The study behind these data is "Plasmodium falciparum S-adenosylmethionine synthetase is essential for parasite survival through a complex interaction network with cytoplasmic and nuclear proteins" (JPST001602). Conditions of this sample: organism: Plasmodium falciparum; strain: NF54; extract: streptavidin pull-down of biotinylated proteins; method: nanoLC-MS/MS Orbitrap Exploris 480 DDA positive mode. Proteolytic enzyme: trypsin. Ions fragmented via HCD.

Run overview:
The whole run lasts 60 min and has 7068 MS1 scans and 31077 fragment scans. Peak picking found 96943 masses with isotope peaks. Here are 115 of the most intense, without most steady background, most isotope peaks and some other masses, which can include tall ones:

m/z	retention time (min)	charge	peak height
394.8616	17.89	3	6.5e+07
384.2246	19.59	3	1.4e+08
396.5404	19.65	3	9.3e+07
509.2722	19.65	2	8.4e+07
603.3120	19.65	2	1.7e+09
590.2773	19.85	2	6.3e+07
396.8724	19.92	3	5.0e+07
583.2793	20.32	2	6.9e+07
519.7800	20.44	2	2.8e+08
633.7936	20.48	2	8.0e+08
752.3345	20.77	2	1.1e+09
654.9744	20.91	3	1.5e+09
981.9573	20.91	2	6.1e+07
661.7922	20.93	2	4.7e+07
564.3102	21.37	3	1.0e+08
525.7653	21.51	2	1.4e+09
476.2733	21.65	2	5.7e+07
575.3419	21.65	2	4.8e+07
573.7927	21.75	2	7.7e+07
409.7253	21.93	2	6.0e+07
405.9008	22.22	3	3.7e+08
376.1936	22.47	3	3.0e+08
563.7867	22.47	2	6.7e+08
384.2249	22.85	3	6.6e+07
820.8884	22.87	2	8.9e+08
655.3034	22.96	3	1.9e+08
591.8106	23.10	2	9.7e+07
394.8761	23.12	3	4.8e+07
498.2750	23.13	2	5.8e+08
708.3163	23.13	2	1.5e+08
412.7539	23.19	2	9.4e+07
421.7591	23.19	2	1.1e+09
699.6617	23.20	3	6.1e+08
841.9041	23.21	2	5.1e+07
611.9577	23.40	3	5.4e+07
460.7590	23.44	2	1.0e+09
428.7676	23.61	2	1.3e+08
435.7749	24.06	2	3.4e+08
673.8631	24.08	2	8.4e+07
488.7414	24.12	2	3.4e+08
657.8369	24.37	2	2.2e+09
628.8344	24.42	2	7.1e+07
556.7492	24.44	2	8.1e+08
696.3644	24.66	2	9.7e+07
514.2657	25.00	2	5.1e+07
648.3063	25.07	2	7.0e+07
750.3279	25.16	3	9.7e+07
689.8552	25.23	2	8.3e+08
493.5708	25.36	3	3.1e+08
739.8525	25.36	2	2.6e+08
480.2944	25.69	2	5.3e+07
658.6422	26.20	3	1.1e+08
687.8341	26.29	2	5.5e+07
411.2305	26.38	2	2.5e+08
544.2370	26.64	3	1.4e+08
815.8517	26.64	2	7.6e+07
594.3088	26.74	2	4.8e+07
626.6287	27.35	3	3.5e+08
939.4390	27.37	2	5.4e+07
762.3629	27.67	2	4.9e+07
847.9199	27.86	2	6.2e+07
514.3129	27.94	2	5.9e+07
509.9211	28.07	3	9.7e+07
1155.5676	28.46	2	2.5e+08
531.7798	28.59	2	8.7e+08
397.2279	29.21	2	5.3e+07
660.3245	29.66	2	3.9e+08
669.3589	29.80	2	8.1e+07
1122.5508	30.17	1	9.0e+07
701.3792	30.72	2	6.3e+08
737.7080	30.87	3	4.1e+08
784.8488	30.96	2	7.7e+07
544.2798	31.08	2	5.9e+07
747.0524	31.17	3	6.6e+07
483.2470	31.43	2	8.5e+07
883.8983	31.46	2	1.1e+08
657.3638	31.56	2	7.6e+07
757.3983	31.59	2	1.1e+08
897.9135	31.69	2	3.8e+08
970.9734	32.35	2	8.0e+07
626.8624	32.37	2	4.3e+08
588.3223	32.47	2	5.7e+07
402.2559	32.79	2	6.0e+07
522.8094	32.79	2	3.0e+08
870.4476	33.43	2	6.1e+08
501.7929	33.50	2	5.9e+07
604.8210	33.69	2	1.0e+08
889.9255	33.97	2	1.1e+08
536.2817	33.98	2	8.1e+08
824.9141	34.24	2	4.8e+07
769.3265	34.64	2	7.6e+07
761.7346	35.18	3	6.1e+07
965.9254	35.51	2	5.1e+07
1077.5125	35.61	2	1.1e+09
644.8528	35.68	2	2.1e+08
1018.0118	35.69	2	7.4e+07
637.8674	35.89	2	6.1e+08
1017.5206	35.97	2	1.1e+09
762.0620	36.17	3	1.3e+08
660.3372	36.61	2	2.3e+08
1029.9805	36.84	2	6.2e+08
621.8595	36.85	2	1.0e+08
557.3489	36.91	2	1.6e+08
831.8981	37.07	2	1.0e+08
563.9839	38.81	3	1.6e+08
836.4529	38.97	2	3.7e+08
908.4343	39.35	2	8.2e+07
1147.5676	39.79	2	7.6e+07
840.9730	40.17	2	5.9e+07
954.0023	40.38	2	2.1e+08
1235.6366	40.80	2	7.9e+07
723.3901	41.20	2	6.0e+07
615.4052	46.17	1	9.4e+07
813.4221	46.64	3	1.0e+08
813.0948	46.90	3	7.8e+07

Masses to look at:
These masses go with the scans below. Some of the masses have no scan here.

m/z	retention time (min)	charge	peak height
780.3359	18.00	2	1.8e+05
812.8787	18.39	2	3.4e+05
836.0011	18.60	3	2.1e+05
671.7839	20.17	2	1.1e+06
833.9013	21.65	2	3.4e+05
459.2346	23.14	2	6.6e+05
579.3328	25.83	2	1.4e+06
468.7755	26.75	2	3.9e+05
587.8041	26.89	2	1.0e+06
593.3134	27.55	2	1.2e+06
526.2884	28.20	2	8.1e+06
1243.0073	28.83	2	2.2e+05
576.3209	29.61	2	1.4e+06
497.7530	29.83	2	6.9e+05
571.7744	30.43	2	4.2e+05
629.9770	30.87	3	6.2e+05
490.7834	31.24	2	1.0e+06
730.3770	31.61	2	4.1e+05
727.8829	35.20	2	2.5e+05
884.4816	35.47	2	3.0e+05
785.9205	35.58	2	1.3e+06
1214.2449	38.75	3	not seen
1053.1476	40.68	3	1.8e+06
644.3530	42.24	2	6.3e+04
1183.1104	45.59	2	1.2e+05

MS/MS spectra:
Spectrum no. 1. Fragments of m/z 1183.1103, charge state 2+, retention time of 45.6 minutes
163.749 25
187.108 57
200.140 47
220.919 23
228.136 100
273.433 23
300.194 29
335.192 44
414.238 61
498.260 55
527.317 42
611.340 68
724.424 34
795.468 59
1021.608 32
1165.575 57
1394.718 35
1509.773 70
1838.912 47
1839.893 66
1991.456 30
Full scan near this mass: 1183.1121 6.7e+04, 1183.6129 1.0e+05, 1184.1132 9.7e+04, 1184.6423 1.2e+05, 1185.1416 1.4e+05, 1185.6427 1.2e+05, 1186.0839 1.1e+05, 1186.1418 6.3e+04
Candidate peptides:
1. SVINIDDVDDEELLAILYTSK (prob. 99%)
What each peak is:
187.108 b2
200.140 internal IN-CO
228.136 internal IN
300.194 b3
335.192 y3
414.238 b4
498.260 y4
527.317 b5
611.340 y5
724.424 y6
795.468 y7
1394.718 y12
1509.773 y13
1838.912 y16

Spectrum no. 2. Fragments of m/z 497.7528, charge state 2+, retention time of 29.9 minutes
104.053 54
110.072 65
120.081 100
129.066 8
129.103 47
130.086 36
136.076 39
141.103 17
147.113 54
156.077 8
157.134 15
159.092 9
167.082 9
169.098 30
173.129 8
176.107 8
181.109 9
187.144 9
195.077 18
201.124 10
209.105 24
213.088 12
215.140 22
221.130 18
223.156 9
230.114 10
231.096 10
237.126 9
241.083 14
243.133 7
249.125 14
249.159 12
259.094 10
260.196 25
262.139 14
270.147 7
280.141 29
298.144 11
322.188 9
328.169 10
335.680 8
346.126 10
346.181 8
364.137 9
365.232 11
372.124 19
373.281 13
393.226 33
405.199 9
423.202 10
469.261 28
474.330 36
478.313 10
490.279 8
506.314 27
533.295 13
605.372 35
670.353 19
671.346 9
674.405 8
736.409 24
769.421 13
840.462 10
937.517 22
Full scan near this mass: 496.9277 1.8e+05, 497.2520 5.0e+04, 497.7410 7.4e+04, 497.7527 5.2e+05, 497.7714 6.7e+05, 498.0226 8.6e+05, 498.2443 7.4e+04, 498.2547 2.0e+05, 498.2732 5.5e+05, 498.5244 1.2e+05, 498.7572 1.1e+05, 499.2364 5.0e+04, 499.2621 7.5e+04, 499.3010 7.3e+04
Candidate peptides:
1. EEMMTLLK (prob. 99%)
What each peak is:
104.053 imm M
129.103 y1-H2O
130.086 y1-NH3
147.113 y1
231.096 a2
241.083 b2-H2O
259.094 b2
260.196 y2
328.169 internal MTL-H2O
346.126 internal MMT-H2O
346.181 internal MTL
364.137 internal MMT
372.124 b3-H2O
373.281 y3
474.330 y4
605.372 y5
736.409 y6

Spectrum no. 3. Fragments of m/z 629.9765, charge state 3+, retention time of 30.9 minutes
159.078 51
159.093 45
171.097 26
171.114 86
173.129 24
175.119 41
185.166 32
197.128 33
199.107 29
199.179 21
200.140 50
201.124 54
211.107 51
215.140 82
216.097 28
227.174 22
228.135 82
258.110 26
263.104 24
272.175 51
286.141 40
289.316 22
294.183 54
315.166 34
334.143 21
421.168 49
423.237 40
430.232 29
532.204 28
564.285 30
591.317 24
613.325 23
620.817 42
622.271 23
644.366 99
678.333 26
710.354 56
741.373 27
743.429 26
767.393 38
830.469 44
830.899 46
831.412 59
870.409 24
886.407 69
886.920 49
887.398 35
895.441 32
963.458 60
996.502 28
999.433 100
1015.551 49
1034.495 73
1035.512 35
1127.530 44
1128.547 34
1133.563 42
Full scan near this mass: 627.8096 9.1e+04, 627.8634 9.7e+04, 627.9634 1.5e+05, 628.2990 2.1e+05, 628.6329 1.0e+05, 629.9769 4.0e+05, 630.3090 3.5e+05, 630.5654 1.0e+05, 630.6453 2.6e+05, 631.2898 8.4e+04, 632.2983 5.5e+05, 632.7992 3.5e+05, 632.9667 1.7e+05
Candidate peptides:
1. VQSAFDIKEEGNEFFK (prob. 99%)
What each peak is:
200.140 a2
211.107 b2-NH3
228.135 b2
294.183 y2
315.166 b3
334.143 internal AFD
423.237 y3-H2O
620.817 y10²⁺
678.333 y11²⁺
830.899 y14²⁺
870.409 y7
886.407 y15-NH3²⁺
999.433 y8
1127.530 y9

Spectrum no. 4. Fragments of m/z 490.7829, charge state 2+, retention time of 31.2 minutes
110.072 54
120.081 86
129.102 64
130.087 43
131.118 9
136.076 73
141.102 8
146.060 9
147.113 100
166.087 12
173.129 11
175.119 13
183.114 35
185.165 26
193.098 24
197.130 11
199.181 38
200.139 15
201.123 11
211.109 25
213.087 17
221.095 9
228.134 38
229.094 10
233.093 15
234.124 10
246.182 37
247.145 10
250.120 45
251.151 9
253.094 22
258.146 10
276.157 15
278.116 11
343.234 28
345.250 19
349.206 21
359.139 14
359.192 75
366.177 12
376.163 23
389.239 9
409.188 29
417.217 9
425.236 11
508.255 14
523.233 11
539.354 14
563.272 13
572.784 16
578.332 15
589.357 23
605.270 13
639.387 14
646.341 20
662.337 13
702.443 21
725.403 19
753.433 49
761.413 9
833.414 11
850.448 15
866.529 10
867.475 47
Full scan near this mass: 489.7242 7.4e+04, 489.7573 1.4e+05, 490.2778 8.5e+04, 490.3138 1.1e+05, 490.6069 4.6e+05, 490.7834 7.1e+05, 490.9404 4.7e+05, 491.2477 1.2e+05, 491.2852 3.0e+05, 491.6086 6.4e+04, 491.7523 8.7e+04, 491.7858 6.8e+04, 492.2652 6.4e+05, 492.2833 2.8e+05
Candidate peptides:
1. LNNFFVVK (prob. 99%)
What each peak is:
120.081 imm F
129.102 y1-H2O
130.087 y1-NH3
147.113 y1
200.139 a2
211.109 b2-NH3
228.134 b2
246.182 y2
345.250 y3
376.163 internal NNF
409.188 internal NFF
508.255 internal NFFV
523.233 internal NNFF
639.387 y5
753.433 y6
850.448 y7-NH3
867.475 y7
Probable second peptide in the scan: VLIHDFVSSLPDK, 3+, precursor 490.61. Ions: y3 359.192, b5 578.332, y6 646.341, b6 725.403

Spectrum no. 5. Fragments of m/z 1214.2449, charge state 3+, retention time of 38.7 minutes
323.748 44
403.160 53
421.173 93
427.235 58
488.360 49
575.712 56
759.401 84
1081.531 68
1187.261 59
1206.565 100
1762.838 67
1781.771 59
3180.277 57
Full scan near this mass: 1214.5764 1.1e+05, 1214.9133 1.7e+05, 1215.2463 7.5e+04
Candidate peptides:
1. QVQAEM(ox)GQIDSDKDGFISLNELNDAFAQNLDAK (prob. 60%)
What each peak is:
427.235 b4
759.401 y7
1206.565 y11
1762.838 y16

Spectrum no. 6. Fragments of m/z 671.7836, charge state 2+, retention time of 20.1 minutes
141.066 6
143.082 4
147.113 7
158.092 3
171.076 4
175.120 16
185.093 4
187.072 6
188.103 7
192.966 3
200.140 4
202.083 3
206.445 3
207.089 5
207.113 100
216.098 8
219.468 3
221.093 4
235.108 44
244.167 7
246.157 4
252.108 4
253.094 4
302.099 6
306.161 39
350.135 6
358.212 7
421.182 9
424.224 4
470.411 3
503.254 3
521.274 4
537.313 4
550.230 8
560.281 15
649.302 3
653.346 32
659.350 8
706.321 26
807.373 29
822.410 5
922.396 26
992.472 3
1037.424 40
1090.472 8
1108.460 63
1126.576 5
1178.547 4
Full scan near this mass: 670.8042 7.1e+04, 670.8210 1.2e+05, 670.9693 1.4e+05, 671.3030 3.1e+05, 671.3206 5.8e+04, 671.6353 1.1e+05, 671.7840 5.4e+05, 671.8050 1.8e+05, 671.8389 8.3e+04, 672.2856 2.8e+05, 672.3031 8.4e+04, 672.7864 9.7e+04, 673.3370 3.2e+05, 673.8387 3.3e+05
Candidate peptides:
1. AYADDTGVEDMR (prob. 99%)
What each peak is:
158.092 y1-NH3
175.120 y1
187.072 internal AD
207.113 a2
235.108 b2
302.099 internal ADD
306.161 y2
350.135 internal YAD
421.182 y3
550.230 y4
649.302 y5
706.321 y6
807.373 y7
922.396 b9
1037.424 b10
1108.460 y10

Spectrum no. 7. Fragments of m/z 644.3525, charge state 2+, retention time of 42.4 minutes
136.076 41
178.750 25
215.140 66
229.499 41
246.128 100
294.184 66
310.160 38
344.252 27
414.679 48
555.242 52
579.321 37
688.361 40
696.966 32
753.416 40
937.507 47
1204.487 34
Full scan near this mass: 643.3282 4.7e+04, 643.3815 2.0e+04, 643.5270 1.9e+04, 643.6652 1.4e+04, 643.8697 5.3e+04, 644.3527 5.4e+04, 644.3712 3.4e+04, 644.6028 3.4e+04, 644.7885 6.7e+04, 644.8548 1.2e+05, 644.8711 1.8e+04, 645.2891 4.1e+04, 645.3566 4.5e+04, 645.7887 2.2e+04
Candidate peptides: no confident match

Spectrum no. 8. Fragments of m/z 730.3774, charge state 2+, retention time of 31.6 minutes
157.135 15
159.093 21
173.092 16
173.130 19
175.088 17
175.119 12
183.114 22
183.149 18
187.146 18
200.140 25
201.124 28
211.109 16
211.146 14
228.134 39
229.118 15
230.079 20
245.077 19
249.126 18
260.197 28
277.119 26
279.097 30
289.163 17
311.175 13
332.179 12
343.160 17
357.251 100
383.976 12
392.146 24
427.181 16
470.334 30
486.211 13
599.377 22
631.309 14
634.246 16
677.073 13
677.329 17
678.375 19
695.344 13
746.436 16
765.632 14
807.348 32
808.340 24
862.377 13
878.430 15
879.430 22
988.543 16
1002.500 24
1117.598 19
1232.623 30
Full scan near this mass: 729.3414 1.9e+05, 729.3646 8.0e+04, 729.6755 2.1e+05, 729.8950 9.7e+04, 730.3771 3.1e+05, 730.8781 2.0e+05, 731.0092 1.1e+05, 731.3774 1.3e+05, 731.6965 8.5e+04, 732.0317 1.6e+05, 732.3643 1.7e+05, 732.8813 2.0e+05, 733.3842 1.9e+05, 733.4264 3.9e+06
Candidate peptides:
1. LNDEQNFELPLK (prob. 99%)
What each peak is:
200.140 a2
211.109 b2-NH3
228.134 b2
260.197 y2
343.160 b3
357.251 y3
470.334 y4
599.377 y5
746.436 y6
988.543 y8
1117.598 y9
1232.623 y10

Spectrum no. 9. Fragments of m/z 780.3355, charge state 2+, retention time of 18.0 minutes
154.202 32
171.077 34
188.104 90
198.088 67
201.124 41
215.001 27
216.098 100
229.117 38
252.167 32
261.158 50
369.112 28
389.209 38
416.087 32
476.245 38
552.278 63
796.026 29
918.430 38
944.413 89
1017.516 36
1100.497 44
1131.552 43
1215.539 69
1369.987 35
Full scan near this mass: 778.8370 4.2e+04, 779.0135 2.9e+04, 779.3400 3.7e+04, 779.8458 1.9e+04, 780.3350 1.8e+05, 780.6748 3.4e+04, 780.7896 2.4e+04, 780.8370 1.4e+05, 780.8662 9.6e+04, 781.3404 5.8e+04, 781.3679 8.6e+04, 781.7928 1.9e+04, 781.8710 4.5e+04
Candidate peptides:
1. NTEDGVDNYYQNK (prob. 99%)
What each peak is:
188.104 a2
198.088 b2-H2O
216.098 b2
261.158 y2
389.209 y3
552.278 y4
944.413 y7
1100.497 y9
1215.539 y10

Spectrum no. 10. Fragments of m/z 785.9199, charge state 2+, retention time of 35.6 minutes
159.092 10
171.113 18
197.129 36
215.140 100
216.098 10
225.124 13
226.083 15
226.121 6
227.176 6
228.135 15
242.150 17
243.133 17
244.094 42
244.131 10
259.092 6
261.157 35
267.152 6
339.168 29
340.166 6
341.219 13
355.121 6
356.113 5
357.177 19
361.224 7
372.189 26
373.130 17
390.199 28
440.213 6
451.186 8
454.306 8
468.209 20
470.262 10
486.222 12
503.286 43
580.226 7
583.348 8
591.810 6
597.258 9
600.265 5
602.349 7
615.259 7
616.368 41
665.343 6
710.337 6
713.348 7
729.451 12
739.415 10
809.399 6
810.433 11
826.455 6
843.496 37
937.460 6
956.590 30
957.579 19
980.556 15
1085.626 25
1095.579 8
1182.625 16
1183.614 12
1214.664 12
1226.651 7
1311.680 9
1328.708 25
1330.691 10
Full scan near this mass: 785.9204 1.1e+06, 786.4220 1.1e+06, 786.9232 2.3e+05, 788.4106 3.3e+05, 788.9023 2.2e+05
Candidate peptides:
1. EINEELNILLENK (prob. 99%)
What each peak is:
215.140 a2
216.098 internal NE-CO
225.124 b2-H2O
226.083 internal NE-H2O
227.176 internal IL
228.135 internal IN
243.133 b2
244.094 internal NE
244.131 y2-NH3
259.092 internal EE
261.157 y2
339.168 b3-H2O
341.219 internal LNI
357.177 b3
372.189 y3-H2O
390.199 y3
454.306 internal LNIL
468.209 b4-H2O
470.262 internal ELNI
486.222 b4
503.286 y4
597.258 b5-H2O
615.259 b5
616.368 y5
710.337 b6-H2O
729.451 y6
843.496 y7
937.460 b8-H2O
956.590 y8
1085.626 y9
1214.664 y10
1311.680 y11-NH3
1328.708 y11

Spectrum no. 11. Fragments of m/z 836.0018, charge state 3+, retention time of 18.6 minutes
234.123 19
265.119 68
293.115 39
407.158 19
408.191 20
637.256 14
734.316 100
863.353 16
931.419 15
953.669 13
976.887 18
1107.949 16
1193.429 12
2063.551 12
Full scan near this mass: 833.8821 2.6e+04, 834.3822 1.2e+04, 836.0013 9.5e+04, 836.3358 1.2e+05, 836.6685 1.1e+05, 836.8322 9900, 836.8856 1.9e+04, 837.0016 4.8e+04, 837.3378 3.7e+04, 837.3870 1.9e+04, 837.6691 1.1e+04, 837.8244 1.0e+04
Candidate peptides:
1. YENFDNEDEKNNMEPNDC(cam)TK (prob. 90%)
What each peak is:
265.119 a2
293.115 b2
407.158 b3
408.191 y3
637.256 y5
734.316 y6
863.353 y7
976.887 y16²⁺

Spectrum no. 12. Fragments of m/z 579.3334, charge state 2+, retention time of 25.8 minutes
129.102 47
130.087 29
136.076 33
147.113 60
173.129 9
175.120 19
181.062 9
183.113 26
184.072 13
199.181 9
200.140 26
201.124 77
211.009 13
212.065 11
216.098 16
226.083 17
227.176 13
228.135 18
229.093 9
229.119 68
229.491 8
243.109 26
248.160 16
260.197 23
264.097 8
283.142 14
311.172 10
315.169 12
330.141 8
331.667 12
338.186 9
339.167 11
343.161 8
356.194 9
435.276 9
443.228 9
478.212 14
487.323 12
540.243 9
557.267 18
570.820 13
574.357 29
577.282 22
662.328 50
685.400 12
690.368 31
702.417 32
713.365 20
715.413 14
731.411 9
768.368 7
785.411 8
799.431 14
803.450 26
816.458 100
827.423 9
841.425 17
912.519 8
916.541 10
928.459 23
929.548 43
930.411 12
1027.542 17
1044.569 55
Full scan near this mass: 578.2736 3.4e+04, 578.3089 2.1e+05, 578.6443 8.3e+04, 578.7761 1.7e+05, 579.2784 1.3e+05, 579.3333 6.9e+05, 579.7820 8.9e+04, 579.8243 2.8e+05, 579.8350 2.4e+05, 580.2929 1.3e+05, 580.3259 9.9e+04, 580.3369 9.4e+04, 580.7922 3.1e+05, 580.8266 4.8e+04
Candidate peptides:
1. IDINQSNIIK (prob. 99%)
What each peak is:
129.102 y1-H2O
130.087 y1-NH3
147.113 y1
199.181 internal II-CO
200.140 internal IN-CO
201.124 a2
216.098 internal QS
227.176 internal II
228.135 internal IN
229.119 b2
260.197 y2
315.169 internal SNI
330.141 internal NQS
343.161 internal DIN
443.228 internal INQS
487.323 y4
570.820 precursor-NH3²⁺
574.357 y5
702.417 y6
799.431 y7-NH3
816.458 y7
912.519 y8-NH3
929.548 y8
1027.542 y9-NH3
1044.569 y9
Probable second peptide in the scan: QNIIIVDDTK, 2+, precursor 579.82. Ions: b2 243.109, y2 248.160, b3 356.194, y4 478.212, y5 577.282, y6 690.368, y7 803.450, y8 916.541

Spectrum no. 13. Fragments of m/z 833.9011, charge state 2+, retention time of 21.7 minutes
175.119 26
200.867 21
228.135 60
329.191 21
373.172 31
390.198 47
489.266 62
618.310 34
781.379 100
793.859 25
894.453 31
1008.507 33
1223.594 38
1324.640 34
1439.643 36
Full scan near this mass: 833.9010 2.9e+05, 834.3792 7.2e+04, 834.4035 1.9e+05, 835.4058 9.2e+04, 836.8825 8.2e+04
Candidate peptides:
1. INDTNTNIYEVQDK (prob. 99%)
What each peak is:
228.135 b2
373.172 y3-NH3
390.198 y3
489.266 y4
618.310 y5
781.379 y6
894.453 y7
1008.507 y8
1223.594 y10
1324.640 y11
1439.643 y12

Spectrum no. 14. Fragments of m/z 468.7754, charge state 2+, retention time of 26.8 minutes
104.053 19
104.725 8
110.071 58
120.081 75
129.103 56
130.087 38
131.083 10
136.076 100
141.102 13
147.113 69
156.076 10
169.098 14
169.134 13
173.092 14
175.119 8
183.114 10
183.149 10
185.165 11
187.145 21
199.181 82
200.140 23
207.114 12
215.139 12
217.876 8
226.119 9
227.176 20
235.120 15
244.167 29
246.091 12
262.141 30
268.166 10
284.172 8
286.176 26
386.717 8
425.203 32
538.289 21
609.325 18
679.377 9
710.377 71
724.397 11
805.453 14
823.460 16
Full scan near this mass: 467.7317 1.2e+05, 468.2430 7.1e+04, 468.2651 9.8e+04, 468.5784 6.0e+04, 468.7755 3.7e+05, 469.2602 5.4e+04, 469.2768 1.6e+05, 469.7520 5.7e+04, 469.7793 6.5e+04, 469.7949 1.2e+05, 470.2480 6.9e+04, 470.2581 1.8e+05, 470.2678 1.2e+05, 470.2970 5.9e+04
Candidate peptides:
1. LLTALYDK (prob. 99%)
What each peak is:
129.103 y1-H2O
130.087 y1-NH3
136.076 imm Y
147.113 y1
173.092 internal TA
187.145 internal LT-CO
199.181 a2
215.139 internal LT
227.176 b2
262.141 y2
268.166 internal LTA-H2O
286.176 internal LTA
425.203 y3
538.289 y4
609.325 y5
710.377 y6
805.453 y7-H2O
823.460 y7

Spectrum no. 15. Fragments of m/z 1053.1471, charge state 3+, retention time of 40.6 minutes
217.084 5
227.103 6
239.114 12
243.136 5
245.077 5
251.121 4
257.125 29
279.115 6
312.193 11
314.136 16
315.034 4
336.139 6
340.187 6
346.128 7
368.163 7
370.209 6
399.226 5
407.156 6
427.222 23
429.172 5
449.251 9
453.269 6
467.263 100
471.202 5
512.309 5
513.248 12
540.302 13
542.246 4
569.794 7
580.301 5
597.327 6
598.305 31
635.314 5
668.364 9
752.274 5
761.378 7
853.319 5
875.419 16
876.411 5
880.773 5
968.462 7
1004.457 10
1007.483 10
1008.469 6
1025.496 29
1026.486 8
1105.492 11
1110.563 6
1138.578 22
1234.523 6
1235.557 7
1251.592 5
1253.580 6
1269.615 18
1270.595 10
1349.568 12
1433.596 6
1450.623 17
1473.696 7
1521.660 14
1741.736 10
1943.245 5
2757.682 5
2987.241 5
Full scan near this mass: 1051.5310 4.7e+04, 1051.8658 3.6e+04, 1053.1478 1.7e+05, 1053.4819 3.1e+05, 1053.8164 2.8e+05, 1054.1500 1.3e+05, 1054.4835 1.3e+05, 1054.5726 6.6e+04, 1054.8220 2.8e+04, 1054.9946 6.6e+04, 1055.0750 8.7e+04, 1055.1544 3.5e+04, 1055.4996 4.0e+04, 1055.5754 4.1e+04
Candidate peptides:
1. SPELIGAGDQGIMFGYATDETENYMPLTH (prob. 99%)
What each peak is:
217.084 internal TD
227.103 internal PE
239.114 y2-H2O
243.136 internal EL
245.077 internal DE
251.121 internal MF-CO
257.125 y2
279.115 internal MF
312.193 internal PLT
314.136 b3
336.139 internal MFG
340.187 internal PEL
346.128 internal TDE
368.163 internal FGY
370.209 y3
399.226 a4
407.156 internal ENY
427.222 b4
449.251 y4-H2O
453.269 internal PELI
467.263 y4
512.309 a5
540.302 b5
580.301 y5-H2O
597.327 b6
598.305 y5
668.364 b7
761.378 y6
875.419 y7
968.462 b10
1004.457 y8
1007.483 b11-H2O
1008.469 b11-NH3
1025.496 b11
1105.492 y9
1138.578 b12
1251.592 b13-H2O
1269.615 b13
1349.568 y11
1433.596 y12-NH3
1450.623 y12
1473.696 b15
1521.660 y13
1741.736 y15

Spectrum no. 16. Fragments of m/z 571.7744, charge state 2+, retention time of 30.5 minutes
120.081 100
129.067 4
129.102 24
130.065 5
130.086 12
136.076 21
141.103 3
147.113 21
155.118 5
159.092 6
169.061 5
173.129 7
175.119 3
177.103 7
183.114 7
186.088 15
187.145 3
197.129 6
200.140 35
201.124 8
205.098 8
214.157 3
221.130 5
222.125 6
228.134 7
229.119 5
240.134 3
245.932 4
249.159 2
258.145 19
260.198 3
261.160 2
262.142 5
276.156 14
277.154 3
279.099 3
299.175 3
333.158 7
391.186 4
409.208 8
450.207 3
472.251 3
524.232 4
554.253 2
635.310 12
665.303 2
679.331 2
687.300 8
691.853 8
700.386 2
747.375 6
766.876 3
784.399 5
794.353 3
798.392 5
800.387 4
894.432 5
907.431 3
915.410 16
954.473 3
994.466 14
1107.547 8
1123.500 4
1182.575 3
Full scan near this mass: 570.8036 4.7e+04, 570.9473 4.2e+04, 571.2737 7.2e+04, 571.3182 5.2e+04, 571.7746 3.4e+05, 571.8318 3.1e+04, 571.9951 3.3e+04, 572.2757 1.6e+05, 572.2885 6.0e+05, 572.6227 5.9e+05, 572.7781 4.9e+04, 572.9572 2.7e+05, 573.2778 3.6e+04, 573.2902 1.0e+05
Candidate peptides:
1. NIDIYDFDK (prob. 99%)
What each peak is:
120.081 imm F
129.102 y1-H2O
130.086 y1-NH3
136.076 imm Y
147.113 y1
200.140 a2
201.124 internal ID-CO
228.134 b2
229.119 internal ID
249.159 internal IY-CO
262.142 y2
277.154 internal IY
279.099 internal YD
409.208 y3
524.232 y4
687.300 y5
800.387 y6
915.410 y7
Probable second peptide in the scan: FGQLSLDRPFYDEK, 3+, precursor 572.29. Ions: b2 205.098, y2 276.156, b3 333.158, y3 391.186, y7 954.473, y9 1182.575

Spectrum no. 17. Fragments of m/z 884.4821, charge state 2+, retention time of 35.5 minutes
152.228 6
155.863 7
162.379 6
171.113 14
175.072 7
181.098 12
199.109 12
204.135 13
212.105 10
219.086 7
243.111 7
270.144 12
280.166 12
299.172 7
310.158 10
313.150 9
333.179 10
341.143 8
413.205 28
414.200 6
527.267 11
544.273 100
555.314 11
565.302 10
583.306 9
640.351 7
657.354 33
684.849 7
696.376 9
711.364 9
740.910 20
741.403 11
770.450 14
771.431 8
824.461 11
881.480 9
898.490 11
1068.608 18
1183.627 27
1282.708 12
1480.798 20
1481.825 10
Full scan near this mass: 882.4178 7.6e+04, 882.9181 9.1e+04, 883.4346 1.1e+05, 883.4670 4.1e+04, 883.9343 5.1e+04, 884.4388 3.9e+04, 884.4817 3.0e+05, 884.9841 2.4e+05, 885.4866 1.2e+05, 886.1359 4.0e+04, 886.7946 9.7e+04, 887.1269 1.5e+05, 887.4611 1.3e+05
Candidate peptides:
1. SSLPTVDGLQILPNEGK (prob. 99%)
What each peak is:
171.113 internal GL
175.072 b2
181.098 internal PT-H2O
199.109 internal PT
204.135 y2
212.105 internal PN
270.144 b3-H2O
299.172 internal GLQ
333.179 y3
413.205 internal PTVD
414.200 internal DGLQ
544.273 y5
583.306 y11-H2O²⁺
657.354 y6
740.910 y14²⁺
770.450 y7
881.480 y8-NH3
898.490 y8
1068.608 y10
1183.627 y11
1282.708 y12
1480.798 y14

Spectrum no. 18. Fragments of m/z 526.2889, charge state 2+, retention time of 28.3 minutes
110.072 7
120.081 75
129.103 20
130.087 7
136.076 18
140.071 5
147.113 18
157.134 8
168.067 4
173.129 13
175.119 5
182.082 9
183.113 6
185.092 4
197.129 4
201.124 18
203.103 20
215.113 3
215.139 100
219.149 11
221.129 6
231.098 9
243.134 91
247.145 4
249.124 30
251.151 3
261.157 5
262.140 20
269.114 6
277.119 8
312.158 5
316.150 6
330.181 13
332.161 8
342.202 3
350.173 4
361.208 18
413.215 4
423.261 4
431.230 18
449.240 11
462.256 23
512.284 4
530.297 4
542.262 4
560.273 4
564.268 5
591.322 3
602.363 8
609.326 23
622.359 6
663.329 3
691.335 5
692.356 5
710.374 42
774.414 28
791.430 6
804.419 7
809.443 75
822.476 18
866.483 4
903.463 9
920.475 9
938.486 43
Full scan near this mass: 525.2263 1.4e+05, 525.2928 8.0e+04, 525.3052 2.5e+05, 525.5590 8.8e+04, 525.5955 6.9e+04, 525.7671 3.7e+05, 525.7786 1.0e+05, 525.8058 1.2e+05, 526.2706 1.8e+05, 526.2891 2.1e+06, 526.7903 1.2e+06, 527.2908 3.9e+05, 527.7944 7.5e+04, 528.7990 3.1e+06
Candidate peptides:
1. IEVTFTVDK (prob. 99%)
What each peak is:
120.081 imm F
129.103 y1-H2O
130.087 y1-NH3
147.113 y1
173.129 internal VT-CO
183.113 internal VT-H2O
201.124 internal VT
215.139 a2
221.129 internal TF-CO
243.134 b2
249.124 internal TF
262.140 y2
316.150 internal TVD
332.161 internal TFT-H2O
342.202 b3
350.173 internal TFT
361.208 y3
449.240 internal VTFT
462.256 y4
609.326 y5
692.356 y6-H2O
710.374 y6
791.430 y7-H2O
809.443 y7
920.475 y8-H2O
938.486 y8

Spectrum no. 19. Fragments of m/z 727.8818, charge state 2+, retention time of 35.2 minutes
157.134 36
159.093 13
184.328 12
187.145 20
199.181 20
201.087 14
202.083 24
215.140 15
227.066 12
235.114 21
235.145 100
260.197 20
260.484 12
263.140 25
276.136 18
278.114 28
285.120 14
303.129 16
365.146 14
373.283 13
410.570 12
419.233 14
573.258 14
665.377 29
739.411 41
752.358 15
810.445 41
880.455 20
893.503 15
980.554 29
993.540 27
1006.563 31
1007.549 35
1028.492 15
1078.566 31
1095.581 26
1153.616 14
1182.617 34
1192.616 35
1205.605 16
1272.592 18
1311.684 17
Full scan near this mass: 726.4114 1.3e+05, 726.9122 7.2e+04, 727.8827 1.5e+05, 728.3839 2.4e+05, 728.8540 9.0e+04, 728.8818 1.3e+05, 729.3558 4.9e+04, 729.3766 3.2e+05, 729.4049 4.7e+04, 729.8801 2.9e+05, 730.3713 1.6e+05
Candidate peptides:
1. VYNANDIYELIK (prob. 99%)
What each peak is:
235.145 a2
260.197 y2
263.140 b2
373.283 y3
665.377 y5
893.503 y7
1007.549 y8
1078.566 y9
1192.616 y10

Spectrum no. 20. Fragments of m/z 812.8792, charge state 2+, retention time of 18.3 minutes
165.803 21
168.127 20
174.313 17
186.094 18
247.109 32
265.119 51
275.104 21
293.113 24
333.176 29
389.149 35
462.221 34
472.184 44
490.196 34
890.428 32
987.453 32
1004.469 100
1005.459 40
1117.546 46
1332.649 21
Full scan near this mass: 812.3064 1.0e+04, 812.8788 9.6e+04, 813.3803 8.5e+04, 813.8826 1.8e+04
Candidate peptides:
1. EYNTINNTNVEGEK (prob. 90%)
What each peak is:
265.119 a2
275.104 b2-H2O
293.113 b2
333.176 y3
389.149 b3-H2O
462.221 y4
490.196 b4-H2O
890.428 y8
987.453 y9-NH3
1004.469 y9
1117.546 y10
1332.649 y12

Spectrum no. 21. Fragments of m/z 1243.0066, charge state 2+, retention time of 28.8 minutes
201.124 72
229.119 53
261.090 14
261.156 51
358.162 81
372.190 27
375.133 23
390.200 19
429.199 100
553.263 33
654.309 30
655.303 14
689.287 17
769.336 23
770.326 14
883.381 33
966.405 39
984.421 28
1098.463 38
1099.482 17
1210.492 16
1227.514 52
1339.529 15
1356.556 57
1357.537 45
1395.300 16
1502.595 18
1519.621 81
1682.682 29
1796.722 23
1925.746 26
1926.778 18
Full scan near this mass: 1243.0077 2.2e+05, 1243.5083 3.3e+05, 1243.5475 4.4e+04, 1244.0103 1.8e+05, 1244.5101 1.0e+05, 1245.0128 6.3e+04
Candidate peptides:
1. DLEAMENYYEENTNDTYENK (prob. 99%)
What each peak is:
201.124 a2
229.119 b2
261.090 internal ME
261.156 y2
358.162 b3
372.190 y3-H2O
375.133 internal MEN
390.200 y3
429.199 b4
553.263 y4
654.309 y5
689.287 b6
769.336 y6
883.381 y7
984.421 y8
1098.463 y9
1210.492 y10-NH3
1227.514 y10
1339.529 y11-NH3
1356.556 y11
1502.595 y12-NH3
1519.621 y12
1682.682 y13
1796.722 y14

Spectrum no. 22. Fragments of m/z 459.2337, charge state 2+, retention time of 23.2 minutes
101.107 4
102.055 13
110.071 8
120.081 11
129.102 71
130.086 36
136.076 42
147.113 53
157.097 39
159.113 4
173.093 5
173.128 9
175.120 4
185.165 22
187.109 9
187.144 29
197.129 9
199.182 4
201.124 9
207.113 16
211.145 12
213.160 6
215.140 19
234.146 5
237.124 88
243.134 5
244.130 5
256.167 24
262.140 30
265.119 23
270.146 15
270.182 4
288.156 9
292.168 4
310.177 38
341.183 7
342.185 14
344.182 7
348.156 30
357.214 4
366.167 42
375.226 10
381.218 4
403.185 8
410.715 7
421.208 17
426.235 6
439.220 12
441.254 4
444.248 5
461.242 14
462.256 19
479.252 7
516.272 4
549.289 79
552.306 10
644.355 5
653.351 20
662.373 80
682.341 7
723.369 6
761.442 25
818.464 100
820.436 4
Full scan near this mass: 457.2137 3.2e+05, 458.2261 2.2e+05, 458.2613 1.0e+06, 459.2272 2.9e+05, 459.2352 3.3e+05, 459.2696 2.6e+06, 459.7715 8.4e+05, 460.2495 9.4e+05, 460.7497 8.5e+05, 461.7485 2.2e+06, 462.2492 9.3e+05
Candidate peptides:
1. TYTIEYK (prob. 90%)
What each peak is:
101.107 imm K
102.055 imm E
129.102 y1-H2O
130.086 y1-NH3
136.076 imm Y
147.113 y1
237.124 a2
265.119 b2
292.168 y2-H2O
310.177 y2
344.182 internal TIE
348.156 b3-H2O
366.167 b3
421.208 y3-H2O
439.220 y3
461.242 b4-H2O
479.252 b4
552.306 y4
653.351 y5

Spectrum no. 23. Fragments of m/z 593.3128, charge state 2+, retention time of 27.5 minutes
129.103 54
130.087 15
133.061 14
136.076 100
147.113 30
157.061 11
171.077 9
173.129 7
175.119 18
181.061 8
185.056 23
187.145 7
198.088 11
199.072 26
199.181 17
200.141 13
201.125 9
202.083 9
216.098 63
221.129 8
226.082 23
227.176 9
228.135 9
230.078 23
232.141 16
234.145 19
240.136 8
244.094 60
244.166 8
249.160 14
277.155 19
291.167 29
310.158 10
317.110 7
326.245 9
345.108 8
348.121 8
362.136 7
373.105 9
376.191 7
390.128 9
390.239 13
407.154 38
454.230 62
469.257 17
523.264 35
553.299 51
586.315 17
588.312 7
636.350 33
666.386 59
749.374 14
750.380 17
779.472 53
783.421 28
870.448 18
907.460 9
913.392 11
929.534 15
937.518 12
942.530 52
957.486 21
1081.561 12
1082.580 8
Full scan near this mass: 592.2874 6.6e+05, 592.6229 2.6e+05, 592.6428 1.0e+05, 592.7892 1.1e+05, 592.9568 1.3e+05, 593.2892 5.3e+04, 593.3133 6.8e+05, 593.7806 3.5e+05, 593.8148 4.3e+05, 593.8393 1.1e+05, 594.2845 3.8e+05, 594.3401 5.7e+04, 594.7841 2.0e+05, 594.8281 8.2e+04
Candidate peptides:
1. NEYLIVYGSK (prob. 99%)
What each peak is:
129.103 y1-H2O
130.087 y1-NH3
136.076 imm Y
147.113 y1
199.181 internal LI-CO
216.098 a2
226.082 b2-H2O
227.176 internal LI
234.145 y2
244.094 b2
277.155 y5²⁺
291.167 y3
326.245 internal LIV
390.128 b3-NH3
390.239 y7²⁺
407.154 b3
454.230 y4
553.299 y5
666.386 y6
779.472 y7
942.530 y8
Probable second peptide in the scan: DNSSFIFSNR, 2+, precursor 593.78. Ions: y1 175.119, b2 230.078, b3 317.110, y4 523.264, y5 636.350, y6 783.421, y7 870.448, y8 957.486

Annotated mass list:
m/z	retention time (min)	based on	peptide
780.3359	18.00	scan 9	NTEDGVDNYYQNK
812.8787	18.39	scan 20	EYNTINNTNVEGEK
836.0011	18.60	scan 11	YENFDNEDEKNNMEPNDC(cam)TK
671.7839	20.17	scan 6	AYADDTGVEDMR
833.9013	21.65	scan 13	INDTNTNIYEVQDK
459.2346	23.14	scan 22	TYTIEYK
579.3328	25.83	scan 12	IDINQSNIIK
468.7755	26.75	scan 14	LLTALYDK
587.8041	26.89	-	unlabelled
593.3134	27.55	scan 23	NEYLIVYGSK
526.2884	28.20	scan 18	IEVTFTVDK
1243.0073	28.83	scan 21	DLEAMENYYEENTNDTYENK
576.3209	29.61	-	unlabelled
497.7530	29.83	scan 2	EEMMTLLK
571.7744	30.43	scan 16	NIDIYDFDK
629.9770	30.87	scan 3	VQSAFDIKEEGNEFFK
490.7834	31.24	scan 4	LNNFFVVK
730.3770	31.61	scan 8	LNDEQNFELPLK
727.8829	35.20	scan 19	VYNANDIYELIK
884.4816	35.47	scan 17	SSLPTVDGLQILPNEGK
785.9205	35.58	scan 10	EINEELNILLENK
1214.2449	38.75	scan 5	QVQAEM(ox)GQIDSDKDGFISLNELNDAFAQNLDAK (uncertain)
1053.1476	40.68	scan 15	SPELIGAGDQGIMFGYATDETENYMPLTH
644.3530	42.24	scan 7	unlabelled
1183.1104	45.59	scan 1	SVINIDDVDDEELLAILYTSK